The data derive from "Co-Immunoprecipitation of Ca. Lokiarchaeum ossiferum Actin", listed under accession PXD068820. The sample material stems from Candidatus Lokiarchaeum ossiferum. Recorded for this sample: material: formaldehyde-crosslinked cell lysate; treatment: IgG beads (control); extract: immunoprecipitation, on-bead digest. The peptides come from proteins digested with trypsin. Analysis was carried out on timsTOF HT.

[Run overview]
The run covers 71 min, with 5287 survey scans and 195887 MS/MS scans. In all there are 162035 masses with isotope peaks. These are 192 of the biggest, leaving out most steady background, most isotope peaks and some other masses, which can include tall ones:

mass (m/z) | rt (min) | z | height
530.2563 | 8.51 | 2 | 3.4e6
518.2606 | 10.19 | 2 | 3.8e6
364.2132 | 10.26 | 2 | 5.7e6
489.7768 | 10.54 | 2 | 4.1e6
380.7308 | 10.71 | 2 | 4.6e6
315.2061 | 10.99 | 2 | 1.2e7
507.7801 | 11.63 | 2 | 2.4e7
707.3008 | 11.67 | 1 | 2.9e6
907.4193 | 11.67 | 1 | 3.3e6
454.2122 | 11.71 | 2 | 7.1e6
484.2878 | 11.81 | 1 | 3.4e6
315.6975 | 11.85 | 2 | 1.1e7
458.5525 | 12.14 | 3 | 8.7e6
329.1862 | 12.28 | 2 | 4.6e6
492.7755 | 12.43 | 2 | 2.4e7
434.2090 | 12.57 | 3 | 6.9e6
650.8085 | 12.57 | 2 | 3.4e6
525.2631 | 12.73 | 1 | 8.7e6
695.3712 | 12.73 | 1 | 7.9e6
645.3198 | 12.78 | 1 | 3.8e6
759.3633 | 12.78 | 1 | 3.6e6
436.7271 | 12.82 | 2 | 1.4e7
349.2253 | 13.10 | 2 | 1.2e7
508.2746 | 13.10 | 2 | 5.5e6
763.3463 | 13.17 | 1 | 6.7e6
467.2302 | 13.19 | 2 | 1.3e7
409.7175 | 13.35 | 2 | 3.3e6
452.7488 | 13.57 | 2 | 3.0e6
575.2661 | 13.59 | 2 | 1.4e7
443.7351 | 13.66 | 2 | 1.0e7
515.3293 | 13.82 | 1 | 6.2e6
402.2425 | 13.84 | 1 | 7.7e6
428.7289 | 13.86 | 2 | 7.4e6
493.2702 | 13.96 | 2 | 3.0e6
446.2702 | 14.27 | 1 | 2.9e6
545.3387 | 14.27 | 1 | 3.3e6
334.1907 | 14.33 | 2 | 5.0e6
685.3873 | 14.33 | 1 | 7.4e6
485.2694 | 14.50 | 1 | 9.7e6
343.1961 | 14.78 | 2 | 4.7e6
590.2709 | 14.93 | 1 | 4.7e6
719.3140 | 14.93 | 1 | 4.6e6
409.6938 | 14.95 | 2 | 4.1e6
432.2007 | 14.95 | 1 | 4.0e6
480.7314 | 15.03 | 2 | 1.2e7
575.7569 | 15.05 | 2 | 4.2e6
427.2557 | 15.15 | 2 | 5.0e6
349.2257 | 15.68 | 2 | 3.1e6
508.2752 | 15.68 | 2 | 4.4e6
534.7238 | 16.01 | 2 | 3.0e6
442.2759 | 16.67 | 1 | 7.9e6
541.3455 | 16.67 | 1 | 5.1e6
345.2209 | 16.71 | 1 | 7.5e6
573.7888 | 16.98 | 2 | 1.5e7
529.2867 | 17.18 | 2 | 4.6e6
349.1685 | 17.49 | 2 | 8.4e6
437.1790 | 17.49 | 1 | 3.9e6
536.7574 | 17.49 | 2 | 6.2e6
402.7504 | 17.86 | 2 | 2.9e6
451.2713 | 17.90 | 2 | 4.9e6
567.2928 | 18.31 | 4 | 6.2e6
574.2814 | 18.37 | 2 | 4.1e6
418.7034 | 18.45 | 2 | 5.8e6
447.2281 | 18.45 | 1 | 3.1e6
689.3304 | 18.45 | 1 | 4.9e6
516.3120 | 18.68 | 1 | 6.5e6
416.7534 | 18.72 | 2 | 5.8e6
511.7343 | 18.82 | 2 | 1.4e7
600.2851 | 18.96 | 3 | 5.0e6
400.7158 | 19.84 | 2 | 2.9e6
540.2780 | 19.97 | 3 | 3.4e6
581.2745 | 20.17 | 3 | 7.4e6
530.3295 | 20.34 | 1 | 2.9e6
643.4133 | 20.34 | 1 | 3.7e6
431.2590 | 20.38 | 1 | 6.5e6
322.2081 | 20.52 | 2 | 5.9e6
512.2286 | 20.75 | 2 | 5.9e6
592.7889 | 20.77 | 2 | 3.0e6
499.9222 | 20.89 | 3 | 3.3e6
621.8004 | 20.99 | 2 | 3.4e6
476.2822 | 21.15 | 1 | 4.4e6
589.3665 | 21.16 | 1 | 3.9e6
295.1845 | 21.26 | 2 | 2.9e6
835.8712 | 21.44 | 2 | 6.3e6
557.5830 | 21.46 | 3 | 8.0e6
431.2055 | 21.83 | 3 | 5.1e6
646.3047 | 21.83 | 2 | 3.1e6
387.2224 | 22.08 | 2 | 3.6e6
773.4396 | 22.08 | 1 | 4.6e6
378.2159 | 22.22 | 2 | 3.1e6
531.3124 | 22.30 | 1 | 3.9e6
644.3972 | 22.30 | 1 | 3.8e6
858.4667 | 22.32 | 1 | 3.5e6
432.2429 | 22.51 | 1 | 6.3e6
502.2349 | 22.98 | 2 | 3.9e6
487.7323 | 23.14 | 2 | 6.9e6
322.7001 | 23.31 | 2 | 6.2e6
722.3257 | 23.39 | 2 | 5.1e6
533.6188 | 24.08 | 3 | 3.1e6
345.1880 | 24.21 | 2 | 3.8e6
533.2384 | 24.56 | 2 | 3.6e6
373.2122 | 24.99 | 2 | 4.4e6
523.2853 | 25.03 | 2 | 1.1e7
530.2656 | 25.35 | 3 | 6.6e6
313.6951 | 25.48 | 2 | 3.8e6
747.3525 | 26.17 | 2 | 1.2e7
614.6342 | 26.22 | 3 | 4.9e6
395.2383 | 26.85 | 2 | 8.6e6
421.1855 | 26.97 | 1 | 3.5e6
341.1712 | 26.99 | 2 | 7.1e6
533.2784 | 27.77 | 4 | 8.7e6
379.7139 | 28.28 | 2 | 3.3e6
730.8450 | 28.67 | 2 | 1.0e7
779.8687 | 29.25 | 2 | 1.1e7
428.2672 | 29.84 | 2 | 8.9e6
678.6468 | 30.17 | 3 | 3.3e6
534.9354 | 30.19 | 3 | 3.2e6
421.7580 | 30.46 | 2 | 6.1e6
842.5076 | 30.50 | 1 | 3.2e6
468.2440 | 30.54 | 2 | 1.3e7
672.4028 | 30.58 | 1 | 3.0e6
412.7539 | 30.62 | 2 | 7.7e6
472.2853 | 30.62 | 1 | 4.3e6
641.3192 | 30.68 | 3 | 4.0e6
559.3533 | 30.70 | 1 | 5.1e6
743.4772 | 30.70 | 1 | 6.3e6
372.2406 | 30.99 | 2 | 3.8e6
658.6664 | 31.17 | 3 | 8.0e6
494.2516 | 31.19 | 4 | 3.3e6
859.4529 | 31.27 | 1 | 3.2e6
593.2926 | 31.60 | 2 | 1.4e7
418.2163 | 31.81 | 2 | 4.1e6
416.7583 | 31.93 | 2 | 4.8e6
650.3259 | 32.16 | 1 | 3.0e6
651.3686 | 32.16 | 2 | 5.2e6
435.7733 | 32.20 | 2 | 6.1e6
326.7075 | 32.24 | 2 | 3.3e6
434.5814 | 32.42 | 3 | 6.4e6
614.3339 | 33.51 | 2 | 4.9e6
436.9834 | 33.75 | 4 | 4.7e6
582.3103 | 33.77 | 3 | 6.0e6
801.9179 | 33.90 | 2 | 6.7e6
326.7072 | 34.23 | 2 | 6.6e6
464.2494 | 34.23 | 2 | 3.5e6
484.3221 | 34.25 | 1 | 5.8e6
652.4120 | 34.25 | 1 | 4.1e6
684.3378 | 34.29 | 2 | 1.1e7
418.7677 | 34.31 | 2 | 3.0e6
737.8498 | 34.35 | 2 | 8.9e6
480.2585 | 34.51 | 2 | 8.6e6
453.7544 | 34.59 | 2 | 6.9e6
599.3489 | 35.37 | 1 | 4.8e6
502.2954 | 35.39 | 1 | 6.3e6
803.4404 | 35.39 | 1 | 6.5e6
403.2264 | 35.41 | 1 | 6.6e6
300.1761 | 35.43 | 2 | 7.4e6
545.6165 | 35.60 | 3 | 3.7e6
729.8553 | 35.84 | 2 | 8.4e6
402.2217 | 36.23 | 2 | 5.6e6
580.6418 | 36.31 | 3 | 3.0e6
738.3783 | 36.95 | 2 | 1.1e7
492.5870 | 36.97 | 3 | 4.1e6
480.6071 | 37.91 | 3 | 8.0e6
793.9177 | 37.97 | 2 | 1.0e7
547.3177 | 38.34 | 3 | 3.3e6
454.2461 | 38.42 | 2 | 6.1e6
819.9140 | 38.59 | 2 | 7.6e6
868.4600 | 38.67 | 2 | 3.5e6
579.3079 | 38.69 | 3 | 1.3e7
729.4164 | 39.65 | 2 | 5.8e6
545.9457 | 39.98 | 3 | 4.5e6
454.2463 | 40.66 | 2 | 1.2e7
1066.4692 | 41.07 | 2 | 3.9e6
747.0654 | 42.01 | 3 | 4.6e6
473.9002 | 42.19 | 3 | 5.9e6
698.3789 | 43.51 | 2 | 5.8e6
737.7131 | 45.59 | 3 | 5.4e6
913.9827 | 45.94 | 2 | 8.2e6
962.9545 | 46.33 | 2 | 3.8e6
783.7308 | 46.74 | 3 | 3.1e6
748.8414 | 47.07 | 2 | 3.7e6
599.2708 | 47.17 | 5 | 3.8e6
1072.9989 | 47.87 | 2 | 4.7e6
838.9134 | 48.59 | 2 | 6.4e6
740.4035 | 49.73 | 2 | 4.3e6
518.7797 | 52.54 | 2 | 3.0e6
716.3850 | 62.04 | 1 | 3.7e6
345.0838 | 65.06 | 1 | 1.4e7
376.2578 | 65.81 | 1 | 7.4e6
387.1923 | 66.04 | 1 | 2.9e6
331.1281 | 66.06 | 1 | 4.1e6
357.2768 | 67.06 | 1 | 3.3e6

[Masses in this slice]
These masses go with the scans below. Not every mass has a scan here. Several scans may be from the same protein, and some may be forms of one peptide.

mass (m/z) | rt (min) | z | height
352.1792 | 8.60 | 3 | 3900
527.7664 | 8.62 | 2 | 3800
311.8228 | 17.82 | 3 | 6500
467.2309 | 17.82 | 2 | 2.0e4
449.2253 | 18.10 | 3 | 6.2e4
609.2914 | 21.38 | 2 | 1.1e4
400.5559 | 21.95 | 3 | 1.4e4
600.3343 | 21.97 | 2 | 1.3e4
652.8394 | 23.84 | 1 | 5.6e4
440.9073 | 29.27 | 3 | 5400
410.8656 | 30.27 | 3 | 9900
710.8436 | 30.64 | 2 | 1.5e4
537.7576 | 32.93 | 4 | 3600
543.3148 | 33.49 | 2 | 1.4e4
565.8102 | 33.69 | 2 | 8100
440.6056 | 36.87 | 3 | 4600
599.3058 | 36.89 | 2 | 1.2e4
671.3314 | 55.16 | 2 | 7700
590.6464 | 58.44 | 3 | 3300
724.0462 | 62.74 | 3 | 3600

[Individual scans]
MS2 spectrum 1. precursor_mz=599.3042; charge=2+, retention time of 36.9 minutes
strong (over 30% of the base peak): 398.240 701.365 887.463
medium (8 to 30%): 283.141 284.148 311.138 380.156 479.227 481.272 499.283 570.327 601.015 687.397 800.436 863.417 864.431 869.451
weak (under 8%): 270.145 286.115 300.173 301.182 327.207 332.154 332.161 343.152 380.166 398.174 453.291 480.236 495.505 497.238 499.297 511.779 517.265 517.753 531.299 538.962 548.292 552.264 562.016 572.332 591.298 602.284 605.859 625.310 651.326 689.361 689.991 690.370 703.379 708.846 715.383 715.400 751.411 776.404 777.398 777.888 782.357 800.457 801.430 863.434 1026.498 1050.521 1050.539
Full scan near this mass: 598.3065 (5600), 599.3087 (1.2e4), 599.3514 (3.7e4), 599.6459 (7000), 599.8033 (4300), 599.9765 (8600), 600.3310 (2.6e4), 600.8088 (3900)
Leading candidate: FYSVMATPPGK [99%]
Fragment assignments:
- y3, 301.18
- y4, 398.24
- y5, 499.28
- y6, 570.33
- y7, 701.37
- y8, 800.44
- y9, 887.46
- y10, 1050.52
- b2, 311.14
- b3, 398.17
- b4, 497.24
- y5-18, 481.27
- y9-18, 869.45
- y10-17(2+), 517.27
- b3-18, 380.16
- b4-18, 479.23
- b7-18, 782.36
- a2, 283.14
- ATP internal, 270.15

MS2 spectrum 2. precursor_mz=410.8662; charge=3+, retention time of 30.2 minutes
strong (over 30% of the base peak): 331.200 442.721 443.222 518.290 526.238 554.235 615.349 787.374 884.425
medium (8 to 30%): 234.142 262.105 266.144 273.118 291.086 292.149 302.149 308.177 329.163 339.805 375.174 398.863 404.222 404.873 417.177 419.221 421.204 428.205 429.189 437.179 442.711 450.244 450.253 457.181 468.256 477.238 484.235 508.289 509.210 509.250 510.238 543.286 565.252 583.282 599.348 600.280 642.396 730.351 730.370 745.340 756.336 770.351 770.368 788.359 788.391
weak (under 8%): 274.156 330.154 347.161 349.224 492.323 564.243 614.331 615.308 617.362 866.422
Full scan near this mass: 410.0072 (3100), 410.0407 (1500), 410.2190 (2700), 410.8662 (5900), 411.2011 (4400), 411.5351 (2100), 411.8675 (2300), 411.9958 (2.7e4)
Leading candidate: QAFPGFDHPSK [99%]
Fragment assignments:
- y2, 234.14
- y3, 331.20
- y4, 468.26
- y5, 583.28
- y5(2+), 292.15
- y6, 730.35
- y7, 787.37
- y8, 884.43
- y8(2+), 442.72
- y4-18, 450.24
- y7-17, 770.35
- y8-18, 866.42
- b3-18, 329.16
- FPG internal, 302.15
- PGFD internal, 417.18
- DHPS internal, 437.18
- GFDH internal, 457.18
- PGFDH internal, 554.24

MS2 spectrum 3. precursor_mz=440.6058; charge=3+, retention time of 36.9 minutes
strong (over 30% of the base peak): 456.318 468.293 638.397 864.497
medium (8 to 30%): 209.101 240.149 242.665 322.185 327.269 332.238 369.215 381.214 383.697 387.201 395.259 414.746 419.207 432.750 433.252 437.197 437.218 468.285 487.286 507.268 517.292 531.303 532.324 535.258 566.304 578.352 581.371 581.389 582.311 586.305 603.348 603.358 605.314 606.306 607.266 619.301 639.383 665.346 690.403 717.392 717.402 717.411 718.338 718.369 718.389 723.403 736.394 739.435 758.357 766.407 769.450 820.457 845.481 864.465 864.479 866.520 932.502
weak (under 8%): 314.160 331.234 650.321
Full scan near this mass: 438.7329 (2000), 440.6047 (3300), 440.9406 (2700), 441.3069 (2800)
Leading candidate: KITLPEGIHALK [90%]
Fragment assignments:
- y3, 331.23
- y4, 468.29
- y5, 581.37
- y6, 638.40
- y8, 864.50
- y8(2+), 432.75
- b4, 456.32
- b7, 739.44
- y10-17(2+), 531.30
- b11-18(2+), 578.35
- IHA internal, 322.19
- EGIH internal, 437.22

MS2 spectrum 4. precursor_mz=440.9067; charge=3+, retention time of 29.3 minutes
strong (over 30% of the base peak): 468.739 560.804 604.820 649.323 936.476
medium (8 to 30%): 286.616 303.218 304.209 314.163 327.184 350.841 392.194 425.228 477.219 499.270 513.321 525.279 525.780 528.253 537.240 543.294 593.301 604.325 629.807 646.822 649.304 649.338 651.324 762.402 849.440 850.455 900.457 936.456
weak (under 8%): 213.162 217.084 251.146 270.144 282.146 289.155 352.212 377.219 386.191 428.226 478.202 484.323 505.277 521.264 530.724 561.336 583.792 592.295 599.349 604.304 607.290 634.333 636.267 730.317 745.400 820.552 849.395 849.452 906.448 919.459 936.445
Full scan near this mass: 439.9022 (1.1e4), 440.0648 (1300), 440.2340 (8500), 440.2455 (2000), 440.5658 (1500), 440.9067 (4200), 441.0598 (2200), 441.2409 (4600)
Leading candidate: LSALSSLGSSDKR [99%]
Fragment assignments:
- y2, 303.22
- y4, 505.28
- y5, 592.30
- y6, 649.32
- y7, 762.40
- y8, 849.44
- y8(2+), 425.23
- y9, 936.48
- y9(2+), 468.74
- y10(2+), 525.28
- y11(2+), 560.80
- y12(2+), 604.33
- y9-17, 919.46
- y10(2+) M+1, 525.78

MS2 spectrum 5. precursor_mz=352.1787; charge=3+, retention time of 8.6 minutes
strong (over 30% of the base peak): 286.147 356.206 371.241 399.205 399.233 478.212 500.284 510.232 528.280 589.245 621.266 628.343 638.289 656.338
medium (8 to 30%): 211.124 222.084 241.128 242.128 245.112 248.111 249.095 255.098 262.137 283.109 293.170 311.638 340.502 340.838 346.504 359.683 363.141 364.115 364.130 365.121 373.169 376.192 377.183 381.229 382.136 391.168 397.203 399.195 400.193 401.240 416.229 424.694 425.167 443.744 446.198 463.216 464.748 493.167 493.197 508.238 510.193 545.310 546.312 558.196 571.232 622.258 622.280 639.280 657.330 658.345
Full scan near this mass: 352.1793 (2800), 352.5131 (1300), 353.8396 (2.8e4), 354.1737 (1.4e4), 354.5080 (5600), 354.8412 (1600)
Leading candidate: REIEQHDK [95%]
Fragment assignments:
- y2, 262.14
- y3, 399.20
- b2, 286.15
- b3, 399.23
- b4, 528.28
- b5, 656.34
- b6(2+), 397.20
- y2-17, 245.11
- y4-17, 510.23
- y5-18, 638.29
- y5-17, 639.28
- y6-18(2+), 376.19
- b3-18, 381.23
- b7-17(2+), 446.20
- a3, 371.24
- a4, 500.28
- parent-17(3+), 346.50
- EQHD internal, 510.19

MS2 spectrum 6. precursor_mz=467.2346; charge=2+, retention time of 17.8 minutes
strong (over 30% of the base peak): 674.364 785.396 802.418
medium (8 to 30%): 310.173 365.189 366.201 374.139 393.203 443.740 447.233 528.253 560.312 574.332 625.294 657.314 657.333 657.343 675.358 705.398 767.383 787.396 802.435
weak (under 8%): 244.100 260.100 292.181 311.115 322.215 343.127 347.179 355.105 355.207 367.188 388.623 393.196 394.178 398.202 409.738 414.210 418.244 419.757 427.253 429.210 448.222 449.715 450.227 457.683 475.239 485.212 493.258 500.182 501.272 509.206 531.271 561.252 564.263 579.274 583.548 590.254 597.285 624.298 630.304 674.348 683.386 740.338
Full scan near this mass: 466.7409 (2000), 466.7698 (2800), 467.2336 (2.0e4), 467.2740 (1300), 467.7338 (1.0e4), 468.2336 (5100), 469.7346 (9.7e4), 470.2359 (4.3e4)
Leading candidate: MQNLHYK [98%]
Fragment assignments:
- y2, 310.17
- y3, 447.23
- y4, 560.31
- y5, 674.36
- y6, 802.42
- b5, 624.30
- b6(2+), 394.18
- y5-17, 657.33
- y6-17, 785.40
- y6-17(2+), 393.20
- NLH internal, 365.19
- LHY internal, 414.21
- NLHY internal, 528.25

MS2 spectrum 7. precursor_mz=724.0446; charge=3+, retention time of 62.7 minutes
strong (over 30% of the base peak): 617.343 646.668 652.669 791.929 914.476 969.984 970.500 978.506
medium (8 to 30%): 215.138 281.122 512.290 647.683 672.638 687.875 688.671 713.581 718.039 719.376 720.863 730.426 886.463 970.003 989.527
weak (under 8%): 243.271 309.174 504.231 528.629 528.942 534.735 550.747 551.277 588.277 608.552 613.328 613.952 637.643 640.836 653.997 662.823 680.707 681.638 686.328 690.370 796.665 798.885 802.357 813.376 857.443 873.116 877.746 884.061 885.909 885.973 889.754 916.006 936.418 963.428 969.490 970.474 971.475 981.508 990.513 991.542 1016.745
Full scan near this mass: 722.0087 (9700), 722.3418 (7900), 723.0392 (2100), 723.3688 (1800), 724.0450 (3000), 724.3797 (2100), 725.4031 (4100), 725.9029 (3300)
Leading candidate: TIQGGMPIFHVGMAIPMITR [90%]
Fragment assignments:
- y5, 617.34
- y5(2+), 309.17
- y6, 730.43
- y9, 989.53
- y11(2+), 613.33
- y14(2+), 791.93
- y15(2+), 857.44
- y16(2+), 885.97
- y17(2+), 914.48
- y18(2+), 978.51
- y18(3+), 652.67
- y19(3+), 690.37
- b2, 215.14
- b6, 588.28
- b14(2+), 720.86
- y18-18(2+), 969.49
- y18-17(2+), 969.98
- parent-18(3+), 718.04

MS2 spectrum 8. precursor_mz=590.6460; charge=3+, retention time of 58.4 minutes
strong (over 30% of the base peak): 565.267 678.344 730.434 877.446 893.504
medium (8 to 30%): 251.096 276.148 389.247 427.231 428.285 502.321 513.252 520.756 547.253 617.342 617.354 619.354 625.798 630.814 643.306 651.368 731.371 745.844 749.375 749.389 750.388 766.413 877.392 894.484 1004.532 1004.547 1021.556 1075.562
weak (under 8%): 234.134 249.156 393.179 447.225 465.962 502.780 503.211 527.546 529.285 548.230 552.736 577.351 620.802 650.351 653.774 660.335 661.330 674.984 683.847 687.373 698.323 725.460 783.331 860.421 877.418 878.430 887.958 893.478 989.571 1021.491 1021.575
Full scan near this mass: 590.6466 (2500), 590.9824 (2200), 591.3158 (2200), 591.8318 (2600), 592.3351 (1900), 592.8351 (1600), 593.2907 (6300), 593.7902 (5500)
Leading candidate: KGDYTIAQYLDILEK [99%]
Fragment assignments:
- y4, 502.32
- y5, 617.35
- y6, 730.43
- y7, 893.50
- y8, 1021.56
- b5, 565.27
- b6, 678.34
- b7, 749.39
- b8, 877.45
- b9(2+), 520.76
- y8-17, 1004.53
- y9-17, 1075.56
- b5-18, 547.25
- b5-17, 548.23
- b6-18, 660.34
- b6-17, 661.33
- b7-18, 731.37
- b8-17, 860.42
- b11-18(2+), 625.80
- a6, 650.35

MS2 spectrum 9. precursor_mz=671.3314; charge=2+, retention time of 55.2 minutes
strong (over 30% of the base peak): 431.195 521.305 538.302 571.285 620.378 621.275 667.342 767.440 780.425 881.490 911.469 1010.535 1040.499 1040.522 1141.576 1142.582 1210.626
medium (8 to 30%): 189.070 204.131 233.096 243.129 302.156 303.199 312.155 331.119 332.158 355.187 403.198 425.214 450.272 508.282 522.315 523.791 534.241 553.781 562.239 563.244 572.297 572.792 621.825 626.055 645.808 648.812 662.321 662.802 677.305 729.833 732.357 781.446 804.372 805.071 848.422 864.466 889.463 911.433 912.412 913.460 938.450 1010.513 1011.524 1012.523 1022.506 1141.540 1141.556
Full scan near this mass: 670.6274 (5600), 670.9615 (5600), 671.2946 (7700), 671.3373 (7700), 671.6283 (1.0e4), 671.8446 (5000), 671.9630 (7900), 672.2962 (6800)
Leading candidate: MGLEMLEIYSR [99%]
Fragment assignments:
- y3, 425.21
- y4, 538.30
- y5, 667.34
- y6, 780.43
- y7, 911.47
- y8, 1040.50
- y10, 1210.63
- b2, 189.07
- b3, 302.16
- b4, 431.20
- b5, 562.24
- b7, 804.37
- y8-18, 1022.51
- a5, 534.24
- parent-18(2+), 662.32

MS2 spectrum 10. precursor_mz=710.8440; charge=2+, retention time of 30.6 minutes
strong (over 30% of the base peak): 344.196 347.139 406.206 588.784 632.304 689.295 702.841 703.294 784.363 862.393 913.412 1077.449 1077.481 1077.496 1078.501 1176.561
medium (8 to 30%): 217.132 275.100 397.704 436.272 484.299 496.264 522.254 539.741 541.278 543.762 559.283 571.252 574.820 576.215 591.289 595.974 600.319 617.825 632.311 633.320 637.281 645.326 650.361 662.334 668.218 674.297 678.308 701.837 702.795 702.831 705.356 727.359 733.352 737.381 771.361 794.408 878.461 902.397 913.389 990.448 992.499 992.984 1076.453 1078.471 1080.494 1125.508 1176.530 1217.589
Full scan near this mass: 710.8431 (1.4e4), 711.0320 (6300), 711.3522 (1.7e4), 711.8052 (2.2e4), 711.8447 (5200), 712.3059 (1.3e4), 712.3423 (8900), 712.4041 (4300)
Leading candidate: MLVSQETPEMQK [99%]
Fragment assignments:
- y3, 406.21
- y5, 632.30
- y6, 733.35
- y7, 862.39
- y8, 990.45
- y9, 1077.48
- y10, 1176.56
- y10(2+), 588.78
- y11(2+), 645.33
- b3, 344.20
- b5, 559.28
- b5-18, 541.28
- b7-18, 771.36
- a2, 217.13
- parent-18(2+), 701.84

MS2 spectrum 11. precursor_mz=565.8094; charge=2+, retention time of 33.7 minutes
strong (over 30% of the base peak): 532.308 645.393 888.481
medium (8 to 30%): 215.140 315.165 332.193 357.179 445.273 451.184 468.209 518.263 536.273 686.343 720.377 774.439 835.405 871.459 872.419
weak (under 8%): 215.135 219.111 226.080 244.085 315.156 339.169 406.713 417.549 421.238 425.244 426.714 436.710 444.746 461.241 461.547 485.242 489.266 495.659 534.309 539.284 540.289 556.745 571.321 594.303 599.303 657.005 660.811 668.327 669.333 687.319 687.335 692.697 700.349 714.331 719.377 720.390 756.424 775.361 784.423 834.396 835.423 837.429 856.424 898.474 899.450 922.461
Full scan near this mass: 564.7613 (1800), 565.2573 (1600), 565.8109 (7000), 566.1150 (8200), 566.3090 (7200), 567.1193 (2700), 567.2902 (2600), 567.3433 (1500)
Leading candidate: ELNEISLNAK [99%]
Fragment assignments:
- y3, 332.19
- y4, 445.27
- y5, 532.31
- y6, 645.39
- y7, 774.44
- y8, 888.48
- y8(2+), 444.75
- b3, 357.18
- b5, 599.30
- b6, 686.34
- y3-17, 315.17
- y7-18, 756.42
- y8-17, 871.46
- b3-18, 339.17
- b4-18, 468.21
- b6-18, 668.33
- a2, 215.14

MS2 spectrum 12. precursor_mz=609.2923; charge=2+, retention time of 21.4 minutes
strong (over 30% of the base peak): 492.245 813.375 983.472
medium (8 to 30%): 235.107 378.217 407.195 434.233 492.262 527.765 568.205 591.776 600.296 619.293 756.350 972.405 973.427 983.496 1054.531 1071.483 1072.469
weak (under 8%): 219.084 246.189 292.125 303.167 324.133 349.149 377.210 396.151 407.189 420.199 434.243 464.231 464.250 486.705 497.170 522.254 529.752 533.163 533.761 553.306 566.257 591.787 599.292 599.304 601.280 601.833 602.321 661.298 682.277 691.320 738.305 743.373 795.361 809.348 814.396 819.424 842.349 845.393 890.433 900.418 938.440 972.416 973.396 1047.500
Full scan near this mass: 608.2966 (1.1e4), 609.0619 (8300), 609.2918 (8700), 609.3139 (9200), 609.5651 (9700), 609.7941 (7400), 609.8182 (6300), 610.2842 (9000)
Leading candidate: YAGIGHEEDVK [99%]
Fragment assignments:
- y5, 619.29
- y6, 756.35
- y7, 813.38
- y7(2+), 407.19
- y9, 983.47
- y9(2+), 492.25
- y10, 1054.53
- y10(2+), 527.77
- b2, 235.11
- b3, 292.13
- b6, 599.29
- b9, 972.41
- b9(2+), 486.71
- b10, 1071.48
- y5-18, 601.28
- y7-18, 795.36
- parent-18(2+), 600.30
- HEE internal, 396.15

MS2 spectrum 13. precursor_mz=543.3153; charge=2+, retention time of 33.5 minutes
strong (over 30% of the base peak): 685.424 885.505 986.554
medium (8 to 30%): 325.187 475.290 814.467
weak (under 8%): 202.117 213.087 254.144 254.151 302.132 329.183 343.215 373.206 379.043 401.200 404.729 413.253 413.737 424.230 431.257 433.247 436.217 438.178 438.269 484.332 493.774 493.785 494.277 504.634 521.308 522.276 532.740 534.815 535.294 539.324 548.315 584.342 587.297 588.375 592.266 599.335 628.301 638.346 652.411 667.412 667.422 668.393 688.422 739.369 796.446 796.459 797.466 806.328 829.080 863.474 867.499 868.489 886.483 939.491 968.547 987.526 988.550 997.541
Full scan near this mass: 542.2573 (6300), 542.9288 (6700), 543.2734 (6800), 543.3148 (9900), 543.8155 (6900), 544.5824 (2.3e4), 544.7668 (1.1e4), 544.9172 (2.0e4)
Leading candidate: VTAEPLNLTK [99%]
Fragment assignments:
- y4, 475.29
- y5, 588.38
- y6, 685.42
- y6(2+), 343.22
- y7, 814.47
- y8, 885.51
- y9, 986.55
- y9(2+), 493.79
- b4, 401.20
- y6-18, 667.41
- y6-17, 668.39
- y7-18, 796.46
- y8-18, 867.50
- y8-17, 868.49
- y9-18, 968.55
- b3-18, 254.15
- a4, 373.21
- TAE internal, 302.13
- PLN internal, 325.19
- NLT internal, 329.18
- PLNL internal, 438.27

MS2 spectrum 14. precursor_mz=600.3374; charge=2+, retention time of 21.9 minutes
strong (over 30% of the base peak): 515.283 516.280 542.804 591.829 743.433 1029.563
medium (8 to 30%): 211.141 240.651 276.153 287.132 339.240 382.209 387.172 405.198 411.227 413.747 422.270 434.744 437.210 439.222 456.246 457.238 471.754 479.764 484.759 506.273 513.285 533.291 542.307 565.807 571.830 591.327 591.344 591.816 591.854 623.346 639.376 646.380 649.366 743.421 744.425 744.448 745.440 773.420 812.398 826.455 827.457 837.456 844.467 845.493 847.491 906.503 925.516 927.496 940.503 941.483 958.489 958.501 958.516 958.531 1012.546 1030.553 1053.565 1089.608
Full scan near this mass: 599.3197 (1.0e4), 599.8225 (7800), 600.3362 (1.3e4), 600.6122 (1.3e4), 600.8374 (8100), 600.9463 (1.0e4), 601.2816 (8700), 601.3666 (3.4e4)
Leading candidate: GIANTPIKEEK [99%]
Fragment assignments:
- y2, 276.15
- y3, 405.20
- y4, 533.29
- y5, 646.38
- y6, 743.43
- y7, 844.47
- y8, 958.52
- y8(2+), 479.76
- y9, 1029.56
- y9(2+), 515.28
- y10(2+), 571.83
- b5, 457.24
- b10, 1053.57
- y7-18, 826.46
- y7-17, 827.46
- y8-18, 940.50
- y8-17, 941.48
- y9-17, 1012.55
- y9-18(2+), 506.27
- b5-18, 439.22
- b7-18, 649.37
- b9-18, 906.50
- parent-18(2+), 591.33
- parent-17(2+), 591.82
- PIK internal, 339.24

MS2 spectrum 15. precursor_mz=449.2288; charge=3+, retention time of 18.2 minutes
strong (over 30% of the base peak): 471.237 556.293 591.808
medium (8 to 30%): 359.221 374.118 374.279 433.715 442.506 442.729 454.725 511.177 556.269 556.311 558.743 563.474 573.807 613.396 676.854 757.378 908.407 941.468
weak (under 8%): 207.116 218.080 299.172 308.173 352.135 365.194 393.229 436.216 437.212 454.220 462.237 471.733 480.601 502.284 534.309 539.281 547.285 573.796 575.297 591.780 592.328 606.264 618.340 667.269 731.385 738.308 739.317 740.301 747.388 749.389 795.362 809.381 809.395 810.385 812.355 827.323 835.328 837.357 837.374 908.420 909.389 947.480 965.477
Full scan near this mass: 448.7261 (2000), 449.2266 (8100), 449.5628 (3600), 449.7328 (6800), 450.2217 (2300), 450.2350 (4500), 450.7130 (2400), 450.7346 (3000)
Compared with scan 12, this peptide measures about 128.09 Da heavier. Moved by the same mass, divided by the ion's charge: scan 12's y5 to 747.39 (y6 here), y7 to 941.47 (y8 here), y7(2+) to 471.24 (y8(2+) here), y9(2+) to 556.29 (y10(2+) here), y10(2+) to 591.81 (y11(2+) here).
Leading candidate: YAGIGHEEDVKK [99%]
Fragment assignments:
- y3, 374.28
- y5, 618.34
- y6, 747.39
- y7(2+), 442.73
- y8, 941.47
- y8(2+), 471.24
- y10(2+), 556.29
- y11(2+), 591.81
- b5, 462.24
- y6-18(2+), 365.19
- y7-18(2+), 433.72
- y10-18(2+), 547.29
- b11-17(2+), 591.78
- a2, 207.12
- AGIG internal, 299.17
- IGH internal, 308.17
- EED internal, 374.12
- IGHE internal, 437.21
- HEED internal, 511.18

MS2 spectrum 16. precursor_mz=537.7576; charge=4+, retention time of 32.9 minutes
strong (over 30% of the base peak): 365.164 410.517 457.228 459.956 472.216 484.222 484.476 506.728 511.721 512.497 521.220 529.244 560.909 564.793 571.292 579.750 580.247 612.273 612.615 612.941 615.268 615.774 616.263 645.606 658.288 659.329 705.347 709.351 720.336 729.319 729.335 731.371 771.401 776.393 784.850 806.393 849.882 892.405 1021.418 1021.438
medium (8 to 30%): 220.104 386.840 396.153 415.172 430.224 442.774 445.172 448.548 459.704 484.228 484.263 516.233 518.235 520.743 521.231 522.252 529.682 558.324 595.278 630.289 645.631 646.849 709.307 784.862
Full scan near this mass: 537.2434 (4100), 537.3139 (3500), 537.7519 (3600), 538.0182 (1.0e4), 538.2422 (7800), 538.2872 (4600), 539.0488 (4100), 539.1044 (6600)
Leading candidate: TLVHEEPIAHEYAHC[Carbamidomethyl]WR [99%]
Fragment assignments:
- y3, 521.23
- y4, 658.29
- y4(3+), 220.10
- y5, 729.32
- y5(2+), 365.16
- y6, 892.41
- y7, 1021.44
- y8(2+), 579.75
- y8(3+), 386.84
- y9(2+), 615.27
- y9(3+), 410.52
- y11(2+), 720.34
- y12(2+), 784.86
- y14(3+), 612.27
- y15(4+), 484.23
- y16(4+), 512.50
- b6, 709.35
- b7, 806.39
- HEE internal, 396.15
- y15(4+) M+1, 484.48
- y8(2+) M+1, 580.25
- y9(2+) M+1, 615.77

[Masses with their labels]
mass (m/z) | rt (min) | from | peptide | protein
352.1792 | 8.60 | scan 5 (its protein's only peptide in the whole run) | REIEQHDK | Phage protein (A0ABY6HUU8) (rests on one peptide)
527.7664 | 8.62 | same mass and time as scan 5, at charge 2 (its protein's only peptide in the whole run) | REIEQHDK | Phage protein (A0ABY6HUU8) (rests on one peptide)
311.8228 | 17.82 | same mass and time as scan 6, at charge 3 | MQNLHYK | Aminopeptidase (A0ABY6HVA7)
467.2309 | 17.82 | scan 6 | MQNLHYK | Aminopeptidase (A0ABY6HVA7)
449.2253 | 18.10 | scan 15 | YAGIGHEEDVKK | Aminopeptidase (A0ABY6HVA7)
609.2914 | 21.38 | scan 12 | YAGIGHEEDVK | Aminopeptidase (A0ABY6HVA7)
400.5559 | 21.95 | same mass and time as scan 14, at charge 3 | GIANTPIKEEK | Aminopeptidase (A0ABY6HVA7)
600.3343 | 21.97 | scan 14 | GIANTPIKEEK | Aminopeptidase (A0ABY6HVA7)
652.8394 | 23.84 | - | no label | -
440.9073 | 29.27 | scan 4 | LSALSSLGSSDKR | Aminopeptidase (A0ABY6HVA7)
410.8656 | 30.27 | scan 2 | QAFPGFDHPSK | Aminopeptidase (A0ABY6HVA7)
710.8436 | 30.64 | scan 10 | MLVSQETPEMQK | Aminopeptidase (A0ABY6HVA7)
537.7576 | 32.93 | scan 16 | TLVHEEPIAHEYAHC[Carbamidomethyl]WR | Isoleucine--tRNA ligase (A0ABY6HXU0)
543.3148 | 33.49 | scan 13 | VTAEPLNLTK | Isoleucine--tRNA ligase (A0ABY6HXU0)
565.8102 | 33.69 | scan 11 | ELNEISLNAK | Aminopeptidase (A0ABY6HVA7)
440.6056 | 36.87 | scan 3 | KITLPEGIHALK | Aminopeptidase (A0ABY6HVA7)
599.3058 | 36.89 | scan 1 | FYSVMATPPGK | Isoleucine--tRNA ligase (A0ABY6HXU0)
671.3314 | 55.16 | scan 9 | MGLEMLEIYSR | Aminopeptidase (A0ABY6HVA7)
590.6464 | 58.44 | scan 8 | KGDYTIAQYLDILEK | Aminopeptidase (A0ABY6HVA7)
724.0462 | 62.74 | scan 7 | TIQGGMPIFHVGMAIPMITR | Aminopeptidase (A0ABY6HVA7)

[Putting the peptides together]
- Scans 1, 13 and 16: 3 peptides of Isoleucine--tRNA ligase (NEF87_004628, A0ABY6HXU0). These scans cover residues 392-408, 687-697 and 1014-1023 of its 1087 residues.
- Scans 2, 3, 4, 6, 7, 8, 9, 10, 11, 12, 14 and 15: 12 peptides of Aminopeptidase (NEF87_002582, A0ABY6HVA7). These scans cover residues 1-7, 32-41, 125-135, 151-161, 497-508, 556-570, 691-715, 761-792 and 810-820 of its 822 residues.